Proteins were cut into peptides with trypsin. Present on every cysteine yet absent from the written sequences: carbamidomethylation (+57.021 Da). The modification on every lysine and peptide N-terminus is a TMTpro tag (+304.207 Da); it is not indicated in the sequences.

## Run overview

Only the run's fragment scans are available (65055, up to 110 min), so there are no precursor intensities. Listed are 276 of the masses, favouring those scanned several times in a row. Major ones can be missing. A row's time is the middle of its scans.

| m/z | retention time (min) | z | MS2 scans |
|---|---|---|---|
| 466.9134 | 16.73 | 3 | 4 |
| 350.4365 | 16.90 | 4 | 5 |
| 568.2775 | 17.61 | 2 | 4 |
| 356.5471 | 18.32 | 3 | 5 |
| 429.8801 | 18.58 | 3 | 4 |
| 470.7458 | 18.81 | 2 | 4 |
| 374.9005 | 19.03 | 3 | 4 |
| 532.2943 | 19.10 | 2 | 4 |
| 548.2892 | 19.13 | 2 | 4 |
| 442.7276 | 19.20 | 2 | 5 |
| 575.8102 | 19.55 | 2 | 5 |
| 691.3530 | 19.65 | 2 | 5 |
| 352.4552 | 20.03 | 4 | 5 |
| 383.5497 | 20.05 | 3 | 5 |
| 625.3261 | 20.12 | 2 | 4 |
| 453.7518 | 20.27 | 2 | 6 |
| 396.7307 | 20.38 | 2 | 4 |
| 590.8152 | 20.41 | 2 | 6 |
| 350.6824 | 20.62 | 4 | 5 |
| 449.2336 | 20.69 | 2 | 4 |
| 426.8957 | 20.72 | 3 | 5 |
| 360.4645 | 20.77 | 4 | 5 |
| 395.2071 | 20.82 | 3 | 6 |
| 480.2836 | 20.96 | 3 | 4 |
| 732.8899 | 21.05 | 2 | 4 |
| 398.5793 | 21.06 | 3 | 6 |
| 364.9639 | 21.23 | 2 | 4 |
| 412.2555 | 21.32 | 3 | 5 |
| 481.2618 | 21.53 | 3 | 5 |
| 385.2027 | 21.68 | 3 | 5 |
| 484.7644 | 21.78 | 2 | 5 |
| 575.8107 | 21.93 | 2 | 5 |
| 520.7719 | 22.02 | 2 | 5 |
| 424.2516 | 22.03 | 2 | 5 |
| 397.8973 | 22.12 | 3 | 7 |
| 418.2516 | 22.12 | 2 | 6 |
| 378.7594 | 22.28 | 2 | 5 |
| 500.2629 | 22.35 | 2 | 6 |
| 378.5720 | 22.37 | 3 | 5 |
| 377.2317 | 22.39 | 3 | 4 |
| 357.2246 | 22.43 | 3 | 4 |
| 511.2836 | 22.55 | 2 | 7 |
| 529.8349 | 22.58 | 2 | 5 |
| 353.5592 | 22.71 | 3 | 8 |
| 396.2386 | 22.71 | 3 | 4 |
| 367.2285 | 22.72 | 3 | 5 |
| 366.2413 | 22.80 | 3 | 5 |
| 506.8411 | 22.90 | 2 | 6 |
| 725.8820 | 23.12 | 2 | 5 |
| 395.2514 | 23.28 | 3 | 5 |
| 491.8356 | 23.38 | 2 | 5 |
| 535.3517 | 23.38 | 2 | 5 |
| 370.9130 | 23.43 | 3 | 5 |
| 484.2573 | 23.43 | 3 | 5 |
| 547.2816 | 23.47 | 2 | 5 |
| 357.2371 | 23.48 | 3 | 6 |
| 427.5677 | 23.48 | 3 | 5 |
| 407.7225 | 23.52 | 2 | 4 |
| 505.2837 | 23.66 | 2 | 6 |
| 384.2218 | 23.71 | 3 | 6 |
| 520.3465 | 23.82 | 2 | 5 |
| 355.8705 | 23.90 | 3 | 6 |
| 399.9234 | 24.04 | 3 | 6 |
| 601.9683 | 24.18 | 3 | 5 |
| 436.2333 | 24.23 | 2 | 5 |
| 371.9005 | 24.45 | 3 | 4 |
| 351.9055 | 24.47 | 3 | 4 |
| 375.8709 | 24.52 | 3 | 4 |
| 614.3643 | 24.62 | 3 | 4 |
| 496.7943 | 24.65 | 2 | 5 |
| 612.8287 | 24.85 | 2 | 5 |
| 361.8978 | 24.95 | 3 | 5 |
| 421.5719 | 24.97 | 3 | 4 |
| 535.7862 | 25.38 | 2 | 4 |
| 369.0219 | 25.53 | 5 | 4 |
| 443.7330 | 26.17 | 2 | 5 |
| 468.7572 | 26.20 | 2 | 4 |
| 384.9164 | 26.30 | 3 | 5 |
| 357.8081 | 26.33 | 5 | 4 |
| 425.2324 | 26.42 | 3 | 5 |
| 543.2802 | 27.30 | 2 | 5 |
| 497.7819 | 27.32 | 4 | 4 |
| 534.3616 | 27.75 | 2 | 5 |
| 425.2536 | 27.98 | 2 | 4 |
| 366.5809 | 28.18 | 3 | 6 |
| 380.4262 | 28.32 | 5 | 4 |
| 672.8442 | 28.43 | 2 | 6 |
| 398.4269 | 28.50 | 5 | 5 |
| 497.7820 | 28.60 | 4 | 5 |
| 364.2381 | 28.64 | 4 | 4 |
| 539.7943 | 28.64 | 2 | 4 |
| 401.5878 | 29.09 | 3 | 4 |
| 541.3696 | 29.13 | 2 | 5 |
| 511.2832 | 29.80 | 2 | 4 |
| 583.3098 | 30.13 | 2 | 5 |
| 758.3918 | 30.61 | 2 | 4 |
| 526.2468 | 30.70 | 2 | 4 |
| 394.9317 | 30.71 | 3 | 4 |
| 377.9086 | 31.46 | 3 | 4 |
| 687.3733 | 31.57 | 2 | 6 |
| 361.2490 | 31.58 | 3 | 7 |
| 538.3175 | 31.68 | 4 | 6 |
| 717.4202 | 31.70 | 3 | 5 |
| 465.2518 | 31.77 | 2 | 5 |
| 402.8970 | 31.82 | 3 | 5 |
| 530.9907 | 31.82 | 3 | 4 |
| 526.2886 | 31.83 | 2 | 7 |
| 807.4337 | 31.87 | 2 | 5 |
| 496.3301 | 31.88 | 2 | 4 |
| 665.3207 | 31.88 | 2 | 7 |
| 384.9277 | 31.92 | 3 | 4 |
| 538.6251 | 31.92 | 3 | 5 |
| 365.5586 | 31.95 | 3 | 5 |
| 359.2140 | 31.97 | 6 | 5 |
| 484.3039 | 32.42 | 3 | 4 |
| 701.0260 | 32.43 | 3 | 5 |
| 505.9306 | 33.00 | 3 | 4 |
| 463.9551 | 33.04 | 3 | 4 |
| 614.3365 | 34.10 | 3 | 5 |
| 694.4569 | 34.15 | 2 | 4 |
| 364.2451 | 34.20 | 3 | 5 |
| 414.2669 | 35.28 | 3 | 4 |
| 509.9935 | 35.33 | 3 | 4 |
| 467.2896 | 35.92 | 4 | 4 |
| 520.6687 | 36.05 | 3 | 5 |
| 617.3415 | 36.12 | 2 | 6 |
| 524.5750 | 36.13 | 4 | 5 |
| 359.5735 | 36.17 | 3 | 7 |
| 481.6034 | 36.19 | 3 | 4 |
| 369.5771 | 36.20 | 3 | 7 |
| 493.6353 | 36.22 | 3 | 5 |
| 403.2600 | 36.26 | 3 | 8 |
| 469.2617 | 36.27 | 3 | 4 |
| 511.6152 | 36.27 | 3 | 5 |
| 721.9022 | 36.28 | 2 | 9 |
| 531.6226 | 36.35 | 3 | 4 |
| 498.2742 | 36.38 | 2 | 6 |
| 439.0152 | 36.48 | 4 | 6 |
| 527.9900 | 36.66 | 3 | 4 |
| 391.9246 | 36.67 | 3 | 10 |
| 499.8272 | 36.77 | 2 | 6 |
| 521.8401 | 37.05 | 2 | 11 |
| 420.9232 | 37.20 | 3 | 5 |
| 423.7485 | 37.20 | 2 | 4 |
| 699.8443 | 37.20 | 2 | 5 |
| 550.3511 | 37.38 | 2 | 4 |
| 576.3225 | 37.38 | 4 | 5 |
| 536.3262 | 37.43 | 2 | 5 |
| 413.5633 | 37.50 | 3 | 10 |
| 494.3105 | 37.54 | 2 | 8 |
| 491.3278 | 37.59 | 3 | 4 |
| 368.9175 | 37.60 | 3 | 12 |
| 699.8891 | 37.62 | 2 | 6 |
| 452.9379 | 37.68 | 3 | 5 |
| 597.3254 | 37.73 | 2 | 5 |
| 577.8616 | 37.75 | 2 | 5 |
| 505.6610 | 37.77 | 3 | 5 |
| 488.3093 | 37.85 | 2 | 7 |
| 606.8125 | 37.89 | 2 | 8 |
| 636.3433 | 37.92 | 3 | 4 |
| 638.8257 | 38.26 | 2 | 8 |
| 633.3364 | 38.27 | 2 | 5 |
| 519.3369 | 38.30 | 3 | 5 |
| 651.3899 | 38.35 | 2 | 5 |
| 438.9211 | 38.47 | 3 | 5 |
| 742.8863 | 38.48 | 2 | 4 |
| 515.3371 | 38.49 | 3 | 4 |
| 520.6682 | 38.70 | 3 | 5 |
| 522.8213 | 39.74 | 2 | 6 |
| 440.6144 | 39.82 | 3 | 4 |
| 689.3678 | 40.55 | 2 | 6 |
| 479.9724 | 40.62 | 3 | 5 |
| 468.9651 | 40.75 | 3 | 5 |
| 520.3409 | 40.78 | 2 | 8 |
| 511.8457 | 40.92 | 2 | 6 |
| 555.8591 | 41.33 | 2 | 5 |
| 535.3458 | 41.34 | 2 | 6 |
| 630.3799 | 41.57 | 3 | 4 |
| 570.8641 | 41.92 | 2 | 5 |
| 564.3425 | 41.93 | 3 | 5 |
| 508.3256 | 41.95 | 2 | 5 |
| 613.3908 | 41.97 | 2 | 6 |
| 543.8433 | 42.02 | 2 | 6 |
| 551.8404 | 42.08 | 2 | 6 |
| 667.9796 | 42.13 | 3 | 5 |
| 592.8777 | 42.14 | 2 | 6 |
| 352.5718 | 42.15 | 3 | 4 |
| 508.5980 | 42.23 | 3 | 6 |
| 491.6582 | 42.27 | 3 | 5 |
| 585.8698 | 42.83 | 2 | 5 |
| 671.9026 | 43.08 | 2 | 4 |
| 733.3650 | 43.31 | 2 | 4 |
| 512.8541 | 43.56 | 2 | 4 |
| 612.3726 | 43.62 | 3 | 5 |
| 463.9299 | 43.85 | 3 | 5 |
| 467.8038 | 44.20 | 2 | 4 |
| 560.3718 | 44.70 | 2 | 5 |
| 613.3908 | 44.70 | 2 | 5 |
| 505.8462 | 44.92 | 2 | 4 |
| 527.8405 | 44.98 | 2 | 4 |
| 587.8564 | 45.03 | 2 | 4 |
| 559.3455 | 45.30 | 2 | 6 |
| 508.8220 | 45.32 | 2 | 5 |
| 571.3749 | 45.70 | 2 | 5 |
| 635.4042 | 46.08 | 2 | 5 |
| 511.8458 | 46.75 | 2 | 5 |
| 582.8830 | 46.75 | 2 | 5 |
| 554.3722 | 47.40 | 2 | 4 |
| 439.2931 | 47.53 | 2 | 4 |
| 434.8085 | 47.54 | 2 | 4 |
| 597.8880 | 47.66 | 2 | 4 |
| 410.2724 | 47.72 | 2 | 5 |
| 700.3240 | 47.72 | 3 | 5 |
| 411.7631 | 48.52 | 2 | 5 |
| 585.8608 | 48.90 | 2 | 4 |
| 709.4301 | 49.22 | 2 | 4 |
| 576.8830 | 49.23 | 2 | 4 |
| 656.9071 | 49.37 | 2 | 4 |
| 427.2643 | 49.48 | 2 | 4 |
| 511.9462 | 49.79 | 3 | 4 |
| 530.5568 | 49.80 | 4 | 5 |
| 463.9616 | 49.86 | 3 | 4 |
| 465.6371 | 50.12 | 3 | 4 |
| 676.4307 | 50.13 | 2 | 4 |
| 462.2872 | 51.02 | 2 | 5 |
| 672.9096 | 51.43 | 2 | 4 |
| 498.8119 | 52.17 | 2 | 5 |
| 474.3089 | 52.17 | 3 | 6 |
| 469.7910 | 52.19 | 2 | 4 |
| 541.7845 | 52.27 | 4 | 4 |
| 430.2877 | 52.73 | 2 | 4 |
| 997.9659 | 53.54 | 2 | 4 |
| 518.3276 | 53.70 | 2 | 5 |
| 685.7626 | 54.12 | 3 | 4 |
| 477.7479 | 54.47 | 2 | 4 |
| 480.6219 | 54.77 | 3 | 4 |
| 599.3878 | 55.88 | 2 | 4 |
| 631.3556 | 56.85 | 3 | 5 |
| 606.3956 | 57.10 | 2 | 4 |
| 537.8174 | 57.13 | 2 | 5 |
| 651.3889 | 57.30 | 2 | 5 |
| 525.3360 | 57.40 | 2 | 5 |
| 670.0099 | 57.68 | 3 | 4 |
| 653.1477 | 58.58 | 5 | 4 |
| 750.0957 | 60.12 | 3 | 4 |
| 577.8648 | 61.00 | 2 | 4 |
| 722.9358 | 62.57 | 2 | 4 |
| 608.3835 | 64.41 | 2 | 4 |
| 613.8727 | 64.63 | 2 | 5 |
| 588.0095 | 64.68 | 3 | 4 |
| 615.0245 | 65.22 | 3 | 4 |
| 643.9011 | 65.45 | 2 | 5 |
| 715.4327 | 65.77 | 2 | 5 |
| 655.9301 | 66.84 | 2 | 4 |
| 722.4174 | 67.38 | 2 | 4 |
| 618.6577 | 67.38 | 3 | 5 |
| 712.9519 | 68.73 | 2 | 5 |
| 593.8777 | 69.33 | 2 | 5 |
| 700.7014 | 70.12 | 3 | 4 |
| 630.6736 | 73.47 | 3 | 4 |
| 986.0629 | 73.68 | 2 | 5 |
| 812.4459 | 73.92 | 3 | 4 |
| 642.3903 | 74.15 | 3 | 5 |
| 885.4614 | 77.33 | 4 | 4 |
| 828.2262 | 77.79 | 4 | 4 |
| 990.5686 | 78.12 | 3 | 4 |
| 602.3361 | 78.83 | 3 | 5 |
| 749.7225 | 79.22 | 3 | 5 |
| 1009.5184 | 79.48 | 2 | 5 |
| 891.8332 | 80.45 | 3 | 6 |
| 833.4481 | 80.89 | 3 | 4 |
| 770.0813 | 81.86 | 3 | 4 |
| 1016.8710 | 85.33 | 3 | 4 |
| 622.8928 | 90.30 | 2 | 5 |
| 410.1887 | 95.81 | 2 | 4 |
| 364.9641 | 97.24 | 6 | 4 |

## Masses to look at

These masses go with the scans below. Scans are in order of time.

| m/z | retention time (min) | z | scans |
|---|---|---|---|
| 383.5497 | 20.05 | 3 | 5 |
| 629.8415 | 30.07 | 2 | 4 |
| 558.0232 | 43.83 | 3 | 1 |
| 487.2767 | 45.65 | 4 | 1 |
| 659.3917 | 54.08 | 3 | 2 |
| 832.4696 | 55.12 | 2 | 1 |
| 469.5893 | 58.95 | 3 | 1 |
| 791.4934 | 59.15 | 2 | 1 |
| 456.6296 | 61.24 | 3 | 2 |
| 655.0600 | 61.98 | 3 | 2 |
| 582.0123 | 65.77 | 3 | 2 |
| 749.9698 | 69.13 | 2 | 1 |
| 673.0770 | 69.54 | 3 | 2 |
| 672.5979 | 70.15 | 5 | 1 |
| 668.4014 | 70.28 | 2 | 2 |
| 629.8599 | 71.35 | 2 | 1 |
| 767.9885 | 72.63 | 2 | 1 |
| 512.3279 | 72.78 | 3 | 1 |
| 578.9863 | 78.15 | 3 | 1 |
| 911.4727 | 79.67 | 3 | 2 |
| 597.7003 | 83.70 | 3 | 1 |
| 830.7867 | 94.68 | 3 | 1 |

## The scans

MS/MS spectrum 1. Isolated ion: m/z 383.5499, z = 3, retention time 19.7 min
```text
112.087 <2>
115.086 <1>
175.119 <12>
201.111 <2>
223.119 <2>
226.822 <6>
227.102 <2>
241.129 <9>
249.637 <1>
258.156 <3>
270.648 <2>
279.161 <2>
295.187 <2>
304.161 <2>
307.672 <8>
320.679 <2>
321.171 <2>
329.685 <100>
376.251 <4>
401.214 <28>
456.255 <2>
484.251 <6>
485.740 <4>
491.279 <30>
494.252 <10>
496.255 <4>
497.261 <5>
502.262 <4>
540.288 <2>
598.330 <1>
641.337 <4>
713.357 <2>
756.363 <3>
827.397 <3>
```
Assignments: imm R-NH3 = 112.087; y_1 = 175.119; y_3++ = 201.111; int(PE) = 227.102; int(TR) = 258.156; y_4-NH3++ = 270.648; y_4++ = 279.161; y_2 = 304.161; y_5-H2O++ = 320.679; y_5-NH3++ = 321.171; y_5++ = 329.685; b_1 = 376.251; y_3 = 401.214; int(TRPE) = 484.251; b_2 = 491.279; y_4-NH3 = 540.288; y_5-NH3 = 641.337; y_6-NH3 = 756.363
Possible sequences:
1. ADTRPER (very high)

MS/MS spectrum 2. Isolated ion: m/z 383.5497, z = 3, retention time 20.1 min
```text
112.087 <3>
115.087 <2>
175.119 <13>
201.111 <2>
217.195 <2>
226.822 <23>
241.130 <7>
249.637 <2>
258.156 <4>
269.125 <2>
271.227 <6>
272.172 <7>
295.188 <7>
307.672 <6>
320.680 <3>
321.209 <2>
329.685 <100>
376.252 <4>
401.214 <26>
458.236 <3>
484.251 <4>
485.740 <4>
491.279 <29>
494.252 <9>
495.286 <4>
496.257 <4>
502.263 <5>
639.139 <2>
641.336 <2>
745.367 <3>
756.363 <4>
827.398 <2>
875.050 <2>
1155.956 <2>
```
The same precursor as scan 1 and at about the same time. Recurring here: scan 1's b_1, b_2, y_1, y_3, y_3++ and y_5++.
Assignments: imm R-NH3 = 112.087; y_1 = 175.119; y_3++ = 201.111; int(TR) = 258.156; y_5-H2O++ = 320.680; y_5++ = 329.685; b_1 = 376.252; y_3 = 401.214; int(TRPE) = 484.251; b_2 = 491.279; y_5-NH3 = 641.336; y_6-NH3 = 756.363
Possible sequences:
1. ADTRPER (high)

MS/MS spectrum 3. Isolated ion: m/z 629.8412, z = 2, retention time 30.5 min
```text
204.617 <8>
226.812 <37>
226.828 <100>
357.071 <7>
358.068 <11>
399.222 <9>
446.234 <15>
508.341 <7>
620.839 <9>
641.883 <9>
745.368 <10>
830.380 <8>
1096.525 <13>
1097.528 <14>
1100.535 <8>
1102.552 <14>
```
Assignments: none made
Possible sequences: no confident match

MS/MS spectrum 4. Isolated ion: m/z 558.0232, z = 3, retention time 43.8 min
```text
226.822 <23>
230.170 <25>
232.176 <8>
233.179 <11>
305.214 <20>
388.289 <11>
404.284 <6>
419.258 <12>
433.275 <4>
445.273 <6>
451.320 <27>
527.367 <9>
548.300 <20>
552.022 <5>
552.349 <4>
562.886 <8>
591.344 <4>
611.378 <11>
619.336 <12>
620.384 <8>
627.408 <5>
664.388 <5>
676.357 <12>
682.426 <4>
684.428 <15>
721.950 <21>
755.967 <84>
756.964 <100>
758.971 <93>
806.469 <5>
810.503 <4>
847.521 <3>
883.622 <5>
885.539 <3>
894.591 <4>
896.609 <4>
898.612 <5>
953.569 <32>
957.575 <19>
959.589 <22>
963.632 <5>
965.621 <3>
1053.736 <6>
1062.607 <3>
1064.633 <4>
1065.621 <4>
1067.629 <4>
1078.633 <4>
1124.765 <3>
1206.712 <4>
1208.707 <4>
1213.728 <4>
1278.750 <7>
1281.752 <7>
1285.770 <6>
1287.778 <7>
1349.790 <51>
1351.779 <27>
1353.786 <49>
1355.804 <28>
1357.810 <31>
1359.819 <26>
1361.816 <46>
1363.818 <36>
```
Assignments: tag ion = 305.214; b_1 = 419.258; y_1 = 451.320; y_4++ = 527.367; b_2 = 548.300; parent-H2O+++ = 552.022; parent-NH3+++ = 552.349; y_5++ = 562.886; a_3 = 591.344; b_6++ = 611.378; b_3 = 619.336; y_6++ = 627.408; b_4 = 676.357; y_2 = 883.622; y_4 = 1053.736; y_5 = 1124.765
Possible sequences:
1. NEAGLKK (high)

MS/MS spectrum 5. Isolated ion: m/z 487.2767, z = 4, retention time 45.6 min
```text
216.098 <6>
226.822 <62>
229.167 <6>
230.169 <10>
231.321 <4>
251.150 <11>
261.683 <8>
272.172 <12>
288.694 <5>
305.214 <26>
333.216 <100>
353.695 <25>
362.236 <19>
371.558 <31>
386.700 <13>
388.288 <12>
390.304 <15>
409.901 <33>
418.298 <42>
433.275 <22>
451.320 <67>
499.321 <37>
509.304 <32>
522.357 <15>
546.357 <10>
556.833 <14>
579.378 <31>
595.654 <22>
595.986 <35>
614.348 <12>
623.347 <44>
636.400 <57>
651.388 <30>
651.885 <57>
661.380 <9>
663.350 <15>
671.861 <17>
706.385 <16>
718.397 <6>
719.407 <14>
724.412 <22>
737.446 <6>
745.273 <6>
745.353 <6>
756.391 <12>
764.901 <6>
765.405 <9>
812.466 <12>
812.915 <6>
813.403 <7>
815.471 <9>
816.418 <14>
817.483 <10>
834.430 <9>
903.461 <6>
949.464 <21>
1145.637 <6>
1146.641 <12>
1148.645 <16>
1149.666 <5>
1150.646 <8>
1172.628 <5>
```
Assignments: y_2 = 272.172; tag ion = 305.214; y_5+++ = 333.216; y_6+++ = 371.558; a_1 = 390.304; y_7+++ = 409.901; b_1 = 418.298; y_5++ = 499.321; y_6++ = 556.833; y_7++ = 614.348; y_8-NH3++ = 663.350; y_8++ = 671.861; b_3 = 719.407; y_9-NH3++ = 756.391; y_9++ = 764.901; y_9++ iso1 = 765.405; b_4-H2O = 816.418; b_4 = 834.430; b_5 = 949.464
Possible sequences:
1. LWN[Deamidated]DDHKRPR (very high)

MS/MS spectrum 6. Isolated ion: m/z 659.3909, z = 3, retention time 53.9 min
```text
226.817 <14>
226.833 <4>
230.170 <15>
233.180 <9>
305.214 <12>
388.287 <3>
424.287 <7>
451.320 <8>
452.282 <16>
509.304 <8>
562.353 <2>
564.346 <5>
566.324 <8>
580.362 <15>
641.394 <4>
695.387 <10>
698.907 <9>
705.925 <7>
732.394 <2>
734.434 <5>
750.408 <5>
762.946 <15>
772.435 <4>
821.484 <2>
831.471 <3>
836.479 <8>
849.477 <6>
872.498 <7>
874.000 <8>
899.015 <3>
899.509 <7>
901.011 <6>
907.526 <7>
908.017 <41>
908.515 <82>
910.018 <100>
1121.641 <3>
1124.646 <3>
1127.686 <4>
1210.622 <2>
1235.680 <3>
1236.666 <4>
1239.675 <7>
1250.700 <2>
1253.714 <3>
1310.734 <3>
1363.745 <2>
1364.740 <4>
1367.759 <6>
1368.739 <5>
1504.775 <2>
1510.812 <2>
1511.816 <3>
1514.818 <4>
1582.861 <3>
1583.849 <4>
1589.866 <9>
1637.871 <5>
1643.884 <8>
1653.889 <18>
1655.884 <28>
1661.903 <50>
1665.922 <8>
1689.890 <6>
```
Assignments: tag ion = 305.214; a_1 = 424.287; y_1 = 451.320; b_1 = 452.282; b_2 = 509.304; y_2-H2O = 562.353; y_4++ = 564.346; b_3 = 566.324; y_2 = 580.362; b_7++ = 641.394; y_3 = 695.387; b_8++ = 698.907; y_7++ = 705.925; b_5-H2O = 732.394; y_8++ = 734.434; b_5 = 750.408; y_9++ = 762.946; a_6 = 821.484; b_6-H2O = 831.471; b_6 = 849.477; y_4 = 1127.686
Possible sequences:
1. FGGPSVKDEK (very high)

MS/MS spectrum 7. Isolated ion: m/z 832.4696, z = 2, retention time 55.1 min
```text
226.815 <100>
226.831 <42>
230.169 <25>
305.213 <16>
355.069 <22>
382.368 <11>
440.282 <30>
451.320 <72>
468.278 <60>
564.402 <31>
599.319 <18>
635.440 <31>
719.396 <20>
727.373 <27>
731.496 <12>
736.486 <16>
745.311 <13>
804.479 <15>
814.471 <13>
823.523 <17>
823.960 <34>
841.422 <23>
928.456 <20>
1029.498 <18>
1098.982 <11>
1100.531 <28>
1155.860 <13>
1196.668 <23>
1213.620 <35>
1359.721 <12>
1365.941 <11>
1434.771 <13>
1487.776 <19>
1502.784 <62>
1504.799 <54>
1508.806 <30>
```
Assignments: tag ion = 305.213; a_1 = 440.282; y_1 = 451.320; b_1 = 468.278; y_2 = 564.402; b_2 = 599.319; y_3 = 635.440; b_3 = 727.373; y_4 = 736.486; y_5 = 823.523; parent-NH3++ = 823.960; b_4 = 841.422; b_5 = 928.456; b_6 = 1029.498; b_7 = 1100.531; y_8 = 1196.668; b_8 = 1213.620
Possible sequences:
1. YMQNSTALK (very high)

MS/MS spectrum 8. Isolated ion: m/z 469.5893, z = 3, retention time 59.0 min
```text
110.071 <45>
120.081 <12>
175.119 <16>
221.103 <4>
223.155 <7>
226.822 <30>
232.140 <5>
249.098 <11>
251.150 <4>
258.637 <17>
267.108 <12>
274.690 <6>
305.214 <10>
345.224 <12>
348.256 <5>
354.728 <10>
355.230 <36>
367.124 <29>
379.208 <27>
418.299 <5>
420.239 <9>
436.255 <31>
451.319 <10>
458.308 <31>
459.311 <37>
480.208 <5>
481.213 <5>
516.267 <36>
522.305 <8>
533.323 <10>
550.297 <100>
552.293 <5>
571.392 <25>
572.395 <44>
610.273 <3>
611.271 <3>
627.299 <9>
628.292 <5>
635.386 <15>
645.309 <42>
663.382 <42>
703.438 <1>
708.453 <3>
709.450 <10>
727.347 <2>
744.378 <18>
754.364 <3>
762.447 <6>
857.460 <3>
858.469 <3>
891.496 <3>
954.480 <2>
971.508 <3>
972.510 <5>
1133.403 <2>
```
Assignments: imm H = 110.071; imm F = 120.081; y_1 = 175.119; int(EH-H2O) = 249.098; y_4++ = 258.637; int(EH) = 267.108; tag ion = 305.214; y_3 = 379.208; b_1 = 436.255; y_4 = 516.267; a_2 = 522.305; b_2 = 550.297; y_5-H2O = 627.299; a_3 = 635.386; y_5 = 645.309; b_3 = 663.382; y_6-NH3 = 727.347; y_6 = 744.378; b_4 = 762.447; y_7 = 857.460; b_5 = 891.496; y_8-NH3 = 954.480; y_8 = 971.508
Possible sequences:
1. MNLVEHGFR (very high)

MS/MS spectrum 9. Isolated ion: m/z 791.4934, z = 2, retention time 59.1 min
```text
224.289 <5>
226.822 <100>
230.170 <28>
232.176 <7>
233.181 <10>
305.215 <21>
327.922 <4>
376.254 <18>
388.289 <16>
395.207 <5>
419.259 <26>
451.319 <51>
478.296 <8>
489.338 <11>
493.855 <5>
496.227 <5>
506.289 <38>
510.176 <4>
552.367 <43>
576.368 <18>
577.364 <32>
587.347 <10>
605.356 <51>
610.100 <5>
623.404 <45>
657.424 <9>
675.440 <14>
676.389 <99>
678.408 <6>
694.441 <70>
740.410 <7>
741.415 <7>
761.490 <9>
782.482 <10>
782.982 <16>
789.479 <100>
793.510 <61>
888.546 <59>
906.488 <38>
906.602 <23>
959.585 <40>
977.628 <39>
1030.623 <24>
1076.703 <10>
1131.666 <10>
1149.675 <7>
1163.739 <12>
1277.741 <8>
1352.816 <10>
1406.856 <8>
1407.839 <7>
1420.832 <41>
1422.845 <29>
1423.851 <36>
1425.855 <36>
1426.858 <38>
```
Assignments: tag ion = 305.215; b_1 = 419.259; y_1 = 451.319; a_2 = 478.296; b_2 = 506.289; y_2 = 552.367; a_3 = 577.364; b_3-H2O = 587.347; b_3 = 605.356; y_3 = 623.404; b_4 = 676.389; y_4 = 694.441; parent-H2O++ = 782.482; parent-NH3++ = 782.982; b_5 = 789.479; y_5 = 793.510; b_6 = 888.546; y_6 = 906.602; b_7 = 959.585; y_7 = 977.628; b_8 = 1030.623; y_8 = 1076.703; b_9 = 1131.666; y_9 = 1163.739
Possible sequences:
1. NSVAIVAATK (very high)

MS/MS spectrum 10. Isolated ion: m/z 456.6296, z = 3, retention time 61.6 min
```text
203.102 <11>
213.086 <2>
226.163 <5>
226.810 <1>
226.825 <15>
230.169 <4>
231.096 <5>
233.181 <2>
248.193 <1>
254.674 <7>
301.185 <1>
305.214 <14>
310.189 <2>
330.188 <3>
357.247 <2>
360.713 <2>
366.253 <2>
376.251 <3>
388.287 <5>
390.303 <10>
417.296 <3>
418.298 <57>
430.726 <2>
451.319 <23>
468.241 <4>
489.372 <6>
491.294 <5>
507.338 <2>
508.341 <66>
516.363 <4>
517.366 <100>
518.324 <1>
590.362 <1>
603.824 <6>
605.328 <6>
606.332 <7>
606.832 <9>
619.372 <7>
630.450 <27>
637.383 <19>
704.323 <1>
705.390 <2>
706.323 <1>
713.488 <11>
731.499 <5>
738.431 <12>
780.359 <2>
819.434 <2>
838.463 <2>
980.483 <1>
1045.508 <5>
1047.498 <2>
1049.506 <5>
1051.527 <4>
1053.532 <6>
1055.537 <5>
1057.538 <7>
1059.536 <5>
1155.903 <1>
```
Assignments: int(TE-CO) = 203.102; int(TE-H2O) = 213.086; y_1++ = 226.163; int(TE) = 231.096; y_2++ = 254.674; tag ion = 305.214; y_3-H2O++ = 310.189; y_4-H2O++ = 360.713; a_1 = 390.303; b_1 = 418.298; y_1 = 451.319; a_2 = 489.372; y_2 = 508.341; b_2 = 517.366; y_3-H2O = 619.372; b_3 = 630.450; y_3 = 637.383; b_4-H2O = 713.488; b_4 = 731.499; y_4 = 738.431
Possible sequences:
1. IVITEGK (very high)

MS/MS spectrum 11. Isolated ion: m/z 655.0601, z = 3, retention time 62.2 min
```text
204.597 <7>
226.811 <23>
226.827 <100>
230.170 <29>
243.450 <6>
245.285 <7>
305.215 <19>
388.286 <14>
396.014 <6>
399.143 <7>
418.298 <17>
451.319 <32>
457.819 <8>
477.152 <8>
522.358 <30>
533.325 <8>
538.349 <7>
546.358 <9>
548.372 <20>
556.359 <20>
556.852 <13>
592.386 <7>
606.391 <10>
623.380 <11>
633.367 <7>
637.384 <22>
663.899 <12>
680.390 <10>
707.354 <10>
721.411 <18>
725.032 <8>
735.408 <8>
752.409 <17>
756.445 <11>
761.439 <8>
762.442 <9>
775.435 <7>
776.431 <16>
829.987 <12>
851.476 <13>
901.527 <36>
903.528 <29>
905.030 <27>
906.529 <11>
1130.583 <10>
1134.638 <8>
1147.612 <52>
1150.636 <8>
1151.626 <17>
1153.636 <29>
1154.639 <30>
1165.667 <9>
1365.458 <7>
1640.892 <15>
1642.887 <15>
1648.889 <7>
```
Assignments: tag ion = 305.215; y_1 = 451.319; y_2 = 522.358; b_4++ = 556.852; b_5++ = 606.391; y_3 = 637.384; b_6++ = 663.899; b_3 = 680.390; b_7++ = 721.411; y_4 = 752.409; y_8++ = 756.445; y_5 = 851.476
Possible sequences:
1. FIDKVN[Deamidated]DAK (very high)

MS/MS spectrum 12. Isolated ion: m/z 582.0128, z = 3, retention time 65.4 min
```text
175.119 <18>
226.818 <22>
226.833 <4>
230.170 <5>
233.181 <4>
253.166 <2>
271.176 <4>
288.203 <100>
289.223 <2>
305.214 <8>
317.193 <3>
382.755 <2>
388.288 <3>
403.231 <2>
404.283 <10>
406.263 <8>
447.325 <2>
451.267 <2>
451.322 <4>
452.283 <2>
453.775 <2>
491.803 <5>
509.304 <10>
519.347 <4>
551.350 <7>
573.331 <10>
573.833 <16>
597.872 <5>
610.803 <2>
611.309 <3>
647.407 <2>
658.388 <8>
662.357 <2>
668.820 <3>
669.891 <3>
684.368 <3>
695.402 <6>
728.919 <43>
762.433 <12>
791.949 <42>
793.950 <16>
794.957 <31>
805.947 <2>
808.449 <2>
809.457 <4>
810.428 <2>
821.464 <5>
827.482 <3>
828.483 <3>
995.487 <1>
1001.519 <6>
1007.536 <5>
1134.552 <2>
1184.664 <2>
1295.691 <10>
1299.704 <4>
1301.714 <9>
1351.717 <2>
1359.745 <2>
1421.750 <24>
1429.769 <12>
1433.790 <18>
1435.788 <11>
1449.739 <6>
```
Assignments: y_1 = 175.119; y_2-NH3 = 271.176; y_2 = 288.203; tag ion = 305.214; y_3 = 403.231; b_1 = 406.263; y_5++ = 491.803; b_2 = 519.347; b_5++ = 597.872; b_3 = 647.407; y_8++ = 669.891; int(DKF) = 695.402; b_7++ = 728.919; b_4 = 762.433; int(DKFD) = 810.428
Possible sequences:
1. TLQDKFDLR (very high)

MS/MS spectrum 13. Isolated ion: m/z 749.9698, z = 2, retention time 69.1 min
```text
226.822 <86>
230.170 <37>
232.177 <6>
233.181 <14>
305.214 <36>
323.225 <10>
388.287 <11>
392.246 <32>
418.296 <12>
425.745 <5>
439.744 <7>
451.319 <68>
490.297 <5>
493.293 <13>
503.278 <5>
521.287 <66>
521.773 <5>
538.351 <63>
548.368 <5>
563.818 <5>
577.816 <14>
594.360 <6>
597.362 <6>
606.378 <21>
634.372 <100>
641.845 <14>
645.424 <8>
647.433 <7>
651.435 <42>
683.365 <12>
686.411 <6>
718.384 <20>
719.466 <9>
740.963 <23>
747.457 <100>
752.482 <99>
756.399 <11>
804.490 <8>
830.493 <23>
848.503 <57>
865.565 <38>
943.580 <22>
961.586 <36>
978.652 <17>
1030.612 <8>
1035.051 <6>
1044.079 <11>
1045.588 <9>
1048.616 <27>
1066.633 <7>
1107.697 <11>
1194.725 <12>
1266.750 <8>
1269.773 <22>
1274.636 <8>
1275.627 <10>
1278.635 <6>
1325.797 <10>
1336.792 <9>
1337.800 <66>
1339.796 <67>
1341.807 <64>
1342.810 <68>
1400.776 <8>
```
Assignments: tag ion = 305.214; b_1 = 392.246; y_1 = 451.319; a_2 = 493.293; b_2-H2O = 503.278; b_2 = 521.287; y_2 = 538.351; a_3 = 606.378; b_3 = 634.372; y_3 = 651.435; a_4 = 719.466; parent-H2O++ = 740.963; b_4 = 747.457; y_4 = 752.482; b_5-H2O = 830.493; b_5 = 848.503; y_5 = 865.565; b_6-H2O = 943.580; b_6 = 961.586; y_6 = 978.652; b_7-H2O = 1030.612; b_7 = 1048.616; y_7 = 1107.697
Possible sequences:
1. SELITLSK (very high)

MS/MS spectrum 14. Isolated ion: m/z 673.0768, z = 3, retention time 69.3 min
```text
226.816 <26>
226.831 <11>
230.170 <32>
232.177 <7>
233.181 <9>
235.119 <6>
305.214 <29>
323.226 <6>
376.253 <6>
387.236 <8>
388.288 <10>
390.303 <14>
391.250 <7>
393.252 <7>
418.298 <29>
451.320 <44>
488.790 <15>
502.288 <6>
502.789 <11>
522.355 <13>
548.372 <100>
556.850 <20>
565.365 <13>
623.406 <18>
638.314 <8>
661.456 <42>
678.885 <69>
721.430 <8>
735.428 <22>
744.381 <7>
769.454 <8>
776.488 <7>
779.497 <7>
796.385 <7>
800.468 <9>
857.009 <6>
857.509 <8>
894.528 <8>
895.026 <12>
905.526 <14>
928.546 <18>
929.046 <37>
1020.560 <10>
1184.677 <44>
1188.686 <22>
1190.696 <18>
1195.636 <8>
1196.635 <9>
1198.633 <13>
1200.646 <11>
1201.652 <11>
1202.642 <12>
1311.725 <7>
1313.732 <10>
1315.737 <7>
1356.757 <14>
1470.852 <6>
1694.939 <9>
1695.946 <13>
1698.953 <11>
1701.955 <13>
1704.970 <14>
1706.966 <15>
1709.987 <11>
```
Assignments: tag ion = 305.214; a_1 = 390.303; b_1 = 418.298; y_1 = 451.320; y_2 = 548.372; b_4++ = 556.850; b_2 = 565.365; y_3 = 661.456; b_6++ = 678.885; b_7++ = 735.428; y_4 = 776.488; y_8++ = 800.468; y_5 = 905.526; y_6 = 1020.560; b_6 = 1356.757
Possible sequences:
1. LFKDEDLPK (very high)

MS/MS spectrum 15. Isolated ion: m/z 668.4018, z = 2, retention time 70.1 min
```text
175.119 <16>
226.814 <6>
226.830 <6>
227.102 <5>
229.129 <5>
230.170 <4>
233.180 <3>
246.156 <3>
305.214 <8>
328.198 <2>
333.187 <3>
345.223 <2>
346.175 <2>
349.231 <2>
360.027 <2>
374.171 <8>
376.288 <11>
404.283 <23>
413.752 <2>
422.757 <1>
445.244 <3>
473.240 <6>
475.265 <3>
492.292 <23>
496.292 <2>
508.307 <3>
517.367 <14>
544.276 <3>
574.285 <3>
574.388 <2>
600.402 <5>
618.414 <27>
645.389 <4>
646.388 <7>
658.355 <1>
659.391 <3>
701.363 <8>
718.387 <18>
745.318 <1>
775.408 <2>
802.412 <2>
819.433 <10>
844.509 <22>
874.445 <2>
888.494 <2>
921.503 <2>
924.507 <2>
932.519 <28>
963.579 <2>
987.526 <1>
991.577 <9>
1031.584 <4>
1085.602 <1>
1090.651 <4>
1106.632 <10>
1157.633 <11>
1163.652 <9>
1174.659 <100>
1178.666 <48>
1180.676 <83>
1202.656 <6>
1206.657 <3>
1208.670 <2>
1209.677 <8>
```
Assignments: y_1 = 175.119; y_2-NH3 = 229.129; y_2 = 246.156; tag ion = 305.214; y_3-NH3 = 328.198; y_3 = 345.223; int(PEF) = 374.171; a_1 = 376.288; b_1 = 404.283; int(PEFV) = 473.240; y_4-NH3 = 475.265; y_4 = 492.292; b_2 = 517.367; int(PEFVA) = 544.276; b_3-H2O = 600.402; b_3 = 618.414; parent-H2O++ = 659.391; y_6-NH3 = 701.363; y_6 = 718.387; y_7-NH3 = 802.412; y_7 = 819.433; b_5 = 844.509; y_8 = 932.519; a_6 = 963.579; b_6 = 991.577; b_7 = 1090.651
Possible sequences:
1. VLTPEFVAR (very high)

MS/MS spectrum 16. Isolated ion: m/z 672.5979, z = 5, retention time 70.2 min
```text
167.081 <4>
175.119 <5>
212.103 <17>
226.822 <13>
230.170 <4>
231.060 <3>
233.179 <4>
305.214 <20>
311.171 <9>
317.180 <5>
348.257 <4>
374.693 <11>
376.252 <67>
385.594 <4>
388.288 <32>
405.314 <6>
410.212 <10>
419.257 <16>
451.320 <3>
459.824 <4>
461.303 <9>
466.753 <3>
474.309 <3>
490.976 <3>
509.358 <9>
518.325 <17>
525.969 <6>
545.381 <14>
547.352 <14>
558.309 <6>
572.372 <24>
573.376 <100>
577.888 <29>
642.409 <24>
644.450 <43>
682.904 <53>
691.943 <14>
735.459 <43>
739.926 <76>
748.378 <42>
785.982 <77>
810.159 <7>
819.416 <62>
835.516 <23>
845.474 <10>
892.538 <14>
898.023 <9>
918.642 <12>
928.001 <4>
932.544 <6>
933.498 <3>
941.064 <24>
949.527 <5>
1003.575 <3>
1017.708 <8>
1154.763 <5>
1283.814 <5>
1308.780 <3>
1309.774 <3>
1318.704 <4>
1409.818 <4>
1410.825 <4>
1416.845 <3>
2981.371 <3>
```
Assignments: y_1 = 175.119; int(NP) = 212.103; int(DD) = 231.060; tag ion = 305.214; int(PNV) = 311.171; y_7+++ = 385.594; b_1 = 419.257; y_5++ = 459.824; y_6++ = 509.358; b_2 = 518.325; int(KN) = 547.352; y_7++ = 577.888; y_8++ = 642.409; b_7++ = 682.904; y_9++ = 691.943; y_10++ = 735.459; b_8++ = 739.926; b_4 = 748.378; y_11++ = 785.982; b_5 = 819.416; y_12++ = 835.516; b_10++ = 845.474; y_13++ = 892.538; y_5 = 918.642; y_14-NH3++ = 932.544; y_14++ = 941.064; y_6 = 1017.708; y_7 = 1154.763; y_8 = 1283.814
Possible sequences:
1. NVDDALKNPNVTSVEHVVVLKR (very high)

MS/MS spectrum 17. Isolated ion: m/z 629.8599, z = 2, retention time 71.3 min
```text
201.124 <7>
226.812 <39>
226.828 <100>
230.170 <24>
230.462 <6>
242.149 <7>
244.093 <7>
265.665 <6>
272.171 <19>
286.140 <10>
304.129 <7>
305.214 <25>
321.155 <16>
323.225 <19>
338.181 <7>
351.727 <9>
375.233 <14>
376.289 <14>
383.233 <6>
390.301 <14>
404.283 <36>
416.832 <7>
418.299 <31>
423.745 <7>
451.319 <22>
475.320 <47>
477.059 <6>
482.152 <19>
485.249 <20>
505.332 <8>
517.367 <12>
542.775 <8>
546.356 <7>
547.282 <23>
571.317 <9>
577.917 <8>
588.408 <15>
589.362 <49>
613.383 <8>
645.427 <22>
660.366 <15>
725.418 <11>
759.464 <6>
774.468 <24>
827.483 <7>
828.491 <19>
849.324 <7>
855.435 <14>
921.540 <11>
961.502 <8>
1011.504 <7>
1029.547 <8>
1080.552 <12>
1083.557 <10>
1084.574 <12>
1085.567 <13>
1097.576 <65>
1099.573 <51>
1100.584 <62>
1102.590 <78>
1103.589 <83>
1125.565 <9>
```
Assignments: tag ion = 305.214; y_2-NH3 = 321.155; y_2 = 338.181; a_1 = 376.289; b_1 = 404.283; y_3 = 485.249; b_2 = 517.367; b_3 = 645.427; b_4 = 774.468; y_6 = 855.435; b_5 = 921.540
Possible sequences:
1. VLQEFYR (high)

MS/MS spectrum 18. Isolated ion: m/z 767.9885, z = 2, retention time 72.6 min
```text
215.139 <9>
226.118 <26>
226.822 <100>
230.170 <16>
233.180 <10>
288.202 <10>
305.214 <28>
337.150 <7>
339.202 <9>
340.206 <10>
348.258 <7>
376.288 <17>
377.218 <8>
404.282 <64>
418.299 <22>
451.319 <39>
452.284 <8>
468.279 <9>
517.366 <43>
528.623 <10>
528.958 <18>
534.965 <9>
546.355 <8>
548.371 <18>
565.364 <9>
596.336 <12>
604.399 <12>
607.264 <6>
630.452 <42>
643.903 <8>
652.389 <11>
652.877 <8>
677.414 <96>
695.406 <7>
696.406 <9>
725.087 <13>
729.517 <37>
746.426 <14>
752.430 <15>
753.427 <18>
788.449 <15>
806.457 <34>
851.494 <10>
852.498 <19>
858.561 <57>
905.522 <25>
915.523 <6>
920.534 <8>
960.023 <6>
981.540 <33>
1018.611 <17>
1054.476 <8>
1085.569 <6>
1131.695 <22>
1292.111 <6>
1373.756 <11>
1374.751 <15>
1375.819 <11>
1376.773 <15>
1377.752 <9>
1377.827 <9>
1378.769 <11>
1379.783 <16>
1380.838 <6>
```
Assignments: tag ion = 305.214; a_1 = 376.288; b_1 = 404.282; y_1 = 451.319; b_2 = 517.366; b_3 = 630.452; y_3 = 677.414; b_4 = 729.517; y_4-H2O = 788.449; y_4 = 806.457; b_5 = 858.561; y_5 = 905.522; y_6 = 1018.611; y_7 = 1131.695
Possible sequences:
1. VLLVEPEK (moderate)
2. VIIVEPEK (very low)
The I/L forms fit the peaks equally well.

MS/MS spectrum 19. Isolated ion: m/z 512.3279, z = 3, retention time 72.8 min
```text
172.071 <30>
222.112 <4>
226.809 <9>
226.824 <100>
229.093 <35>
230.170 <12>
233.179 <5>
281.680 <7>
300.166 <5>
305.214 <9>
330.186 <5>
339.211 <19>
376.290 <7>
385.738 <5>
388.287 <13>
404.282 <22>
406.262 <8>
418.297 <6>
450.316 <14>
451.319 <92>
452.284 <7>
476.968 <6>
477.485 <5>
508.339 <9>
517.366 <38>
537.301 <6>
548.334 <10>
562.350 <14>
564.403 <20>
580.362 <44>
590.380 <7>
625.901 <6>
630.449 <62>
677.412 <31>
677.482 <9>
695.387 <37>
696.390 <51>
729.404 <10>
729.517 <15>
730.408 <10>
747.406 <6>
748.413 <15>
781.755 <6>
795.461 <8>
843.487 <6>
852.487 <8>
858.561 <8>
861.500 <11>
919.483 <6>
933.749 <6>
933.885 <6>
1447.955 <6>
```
Assignments: y_2-H2O++ = 281.680; tag ion = 305.214; y_3++ = 339.211; a_1 = 376.290; b_1 = 404.282; y_1 = 451.319; b_2 = 517.366; y_2-H2O = 562.350; y_2 = 580.362; b_3 = 630.449; y_3 = 677.412; b_4 = 729.517; b_5 = 858.561
Possible sequences:
1. VLLVEPEK (moderate)
2. VIIVEPEK (very low)
The I/L forms fit the peaks equally well.

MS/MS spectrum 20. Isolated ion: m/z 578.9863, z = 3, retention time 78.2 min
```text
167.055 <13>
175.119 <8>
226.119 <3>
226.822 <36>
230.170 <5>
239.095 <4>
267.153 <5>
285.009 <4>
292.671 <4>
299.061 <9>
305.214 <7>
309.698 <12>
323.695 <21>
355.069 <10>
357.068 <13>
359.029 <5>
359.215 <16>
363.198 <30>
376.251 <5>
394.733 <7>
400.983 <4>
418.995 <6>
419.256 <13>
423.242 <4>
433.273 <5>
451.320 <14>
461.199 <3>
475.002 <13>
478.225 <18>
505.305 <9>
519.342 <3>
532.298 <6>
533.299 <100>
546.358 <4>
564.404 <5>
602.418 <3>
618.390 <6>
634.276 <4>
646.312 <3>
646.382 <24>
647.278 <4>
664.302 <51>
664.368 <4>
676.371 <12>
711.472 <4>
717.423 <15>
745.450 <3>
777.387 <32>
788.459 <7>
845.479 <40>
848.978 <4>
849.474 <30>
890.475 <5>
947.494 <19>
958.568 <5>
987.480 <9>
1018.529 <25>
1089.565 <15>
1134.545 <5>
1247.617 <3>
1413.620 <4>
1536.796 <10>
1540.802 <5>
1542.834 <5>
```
Assignments: y_1 = 175.119; tag ion = 305.214; y_3 = 363.198; b_1 = 419.256; y_4-NH3 = 461.199; y_4 = 478.225; a_2 = 505.305; b_2 = 533.299; a_3 = 618.390; b_3 = 646.382; y_5-NH3 = 647.278; y_5 = 664.302; b_4 = 717.423; y_6 = 777.387; b_5 = 788.459; b_6 = 845.479; y_7 = 890.475; y_8 = 947.494; b_7 = 958.568; y_9 = 1018.529; y_10 = 1089.565; b_12-H2O = 1542.834
Possible sequences:
1. NNIAAGLIWDTSR (very high)

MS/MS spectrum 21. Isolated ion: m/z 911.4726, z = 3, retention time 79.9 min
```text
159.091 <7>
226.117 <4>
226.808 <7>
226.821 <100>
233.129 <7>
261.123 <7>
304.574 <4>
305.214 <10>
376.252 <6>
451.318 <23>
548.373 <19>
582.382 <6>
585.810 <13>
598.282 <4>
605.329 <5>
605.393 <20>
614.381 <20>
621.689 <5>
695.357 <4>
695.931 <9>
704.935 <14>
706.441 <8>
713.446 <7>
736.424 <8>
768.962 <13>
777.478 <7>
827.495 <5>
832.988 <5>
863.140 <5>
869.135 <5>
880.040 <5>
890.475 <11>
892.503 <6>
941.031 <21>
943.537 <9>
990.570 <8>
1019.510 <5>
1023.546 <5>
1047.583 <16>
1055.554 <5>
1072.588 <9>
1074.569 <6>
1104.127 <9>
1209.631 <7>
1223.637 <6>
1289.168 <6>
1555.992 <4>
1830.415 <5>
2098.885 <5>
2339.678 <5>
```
Assignments: imm W = 159.091; tag ion = 305.214; b_1 = 376.252; y_1 = 451.318; y_7++ = 605.329; y_2 = 614.381; y_3 = 713.446; b_6-CH4SO = 827.495; y_5 = 943.537; y_6-NH3 = 1055.554; y_6 = 1072.588; y_7 = 1209.631
Possible sequences:
1. AM[Oxidation]TPVAWWM[Oxidation]LHEETVYK (high)

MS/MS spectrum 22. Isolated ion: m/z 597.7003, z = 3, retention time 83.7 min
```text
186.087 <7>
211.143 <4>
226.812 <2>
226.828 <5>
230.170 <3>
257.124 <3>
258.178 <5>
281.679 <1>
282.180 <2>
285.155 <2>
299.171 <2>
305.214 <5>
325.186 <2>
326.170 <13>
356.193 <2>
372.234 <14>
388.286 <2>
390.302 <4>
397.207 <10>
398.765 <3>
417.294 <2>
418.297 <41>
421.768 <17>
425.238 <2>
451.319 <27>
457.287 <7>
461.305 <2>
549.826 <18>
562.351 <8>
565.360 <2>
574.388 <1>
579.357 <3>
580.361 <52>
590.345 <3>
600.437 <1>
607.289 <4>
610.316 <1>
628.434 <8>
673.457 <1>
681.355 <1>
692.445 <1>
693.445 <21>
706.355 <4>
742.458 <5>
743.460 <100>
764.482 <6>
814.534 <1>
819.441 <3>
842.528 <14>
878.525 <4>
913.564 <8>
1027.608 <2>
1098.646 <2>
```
Assignments: int(AN) = 186.087; int(PL) = 211.143; int(ANA) = 257.124; y_2-H2O++ = 281.679; int(VAN) = 285.155; int(NAI) = 299.171; tag ion = 305.214; int(PLD) = 326.170; int(VANA) = 356.193; a_1 = 390.302; b_1 = 418.297; int(PLDV) = 425.238; y_1 = 451.319; y_2-H2O = 562.351; y_2 = 580.361; a_3 = 600.437; int(PLDVAN) = 610.316; b_3 = 628.434; y_3 = 693.445; b_4 = 743.460; y_4 = 764.482; a_5 = 814.534; b_5 = 842.528; y_5 = 878.525; b_6 = 913.564; b_7 = 1027.608; b_8 = 1098.646
Possible sequences:
1. LPLDVANAIEK (very high)

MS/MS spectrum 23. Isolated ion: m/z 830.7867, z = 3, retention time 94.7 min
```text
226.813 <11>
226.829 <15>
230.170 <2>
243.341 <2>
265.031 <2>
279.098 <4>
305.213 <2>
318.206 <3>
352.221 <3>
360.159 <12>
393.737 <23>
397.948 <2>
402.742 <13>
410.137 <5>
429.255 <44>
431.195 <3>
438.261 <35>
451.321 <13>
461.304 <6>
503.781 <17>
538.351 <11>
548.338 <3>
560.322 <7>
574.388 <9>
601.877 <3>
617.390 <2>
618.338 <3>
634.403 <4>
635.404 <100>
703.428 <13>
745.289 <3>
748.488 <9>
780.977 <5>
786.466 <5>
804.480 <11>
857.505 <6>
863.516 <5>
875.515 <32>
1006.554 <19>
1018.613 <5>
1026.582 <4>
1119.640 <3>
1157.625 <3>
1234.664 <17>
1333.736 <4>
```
Assignments: int(YD) = 279.098; tag ion = 305.213; y_3++ = 318.206; int(MLD) = 360.159; int(MYD) = 410.137; int(AMLD) = 431.195; y_1 = 451.321; b_2 = 461.304; y_2 = 538.351; b_3 = 574.388; y_3-H2O = 617.390; y_3 = 635.404; b_4 = 703.428; y_4 = 748.488; b_5-H2O = 786.466; b_5 = 804.480; b_6-H2O = 857.505; y_5 = 863.516; b_6 = 875.515; b_7 = 1006.554; y_6 = 1026.582; b_8 = 1119.640; y_7 = 1157.625; b_9 = 1234.664; b_10 = 1333.736
Possible sequences:
1. GVLETAMLDVMYDIPSK (very high)

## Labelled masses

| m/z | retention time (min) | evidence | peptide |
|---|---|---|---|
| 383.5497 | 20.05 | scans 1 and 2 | ADTRPER |
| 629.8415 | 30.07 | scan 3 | unlabelled |
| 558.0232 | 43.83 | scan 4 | NEAGLKK |
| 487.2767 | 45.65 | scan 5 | LWN[Deamidated]DDHKRPR |
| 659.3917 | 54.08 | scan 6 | FGGPSVKDEK |
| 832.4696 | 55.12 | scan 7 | YMQNSTALK |
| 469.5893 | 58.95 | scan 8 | MNLVEHGFR |
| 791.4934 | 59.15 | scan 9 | NSVAIVAATK |
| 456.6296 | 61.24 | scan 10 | IVITEGK |
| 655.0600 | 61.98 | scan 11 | FIDKVN[Deamidated]DAK |
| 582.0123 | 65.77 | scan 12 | TLQDKFDLR |
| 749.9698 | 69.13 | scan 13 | SELITLSK |
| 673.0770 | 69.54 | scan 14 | LFKDEDLPK |
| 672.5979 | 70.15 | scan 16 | NVDDALKNPNVTSVEHVVVLKR |
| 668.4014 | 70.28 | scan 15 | VLTPEFVAR |
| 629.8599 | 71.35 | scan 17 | VLQEFYR |
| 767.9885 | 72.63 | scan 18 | VLLVEPEK (I or L uncertain) |
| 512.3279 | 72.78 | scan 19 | VLLVEPEK (I or L uncertain) |
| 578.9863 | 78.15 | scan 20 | NNIAAGLIWDTSR |
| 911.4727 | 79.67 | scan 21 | AM[Oxidation]TPVAWWM[Oxidation]LHEETVYK |
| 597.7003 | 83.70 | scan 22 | LPLDVANAIEK |
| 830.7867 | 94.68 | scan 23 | GVLETAMLDVMYDIPSK |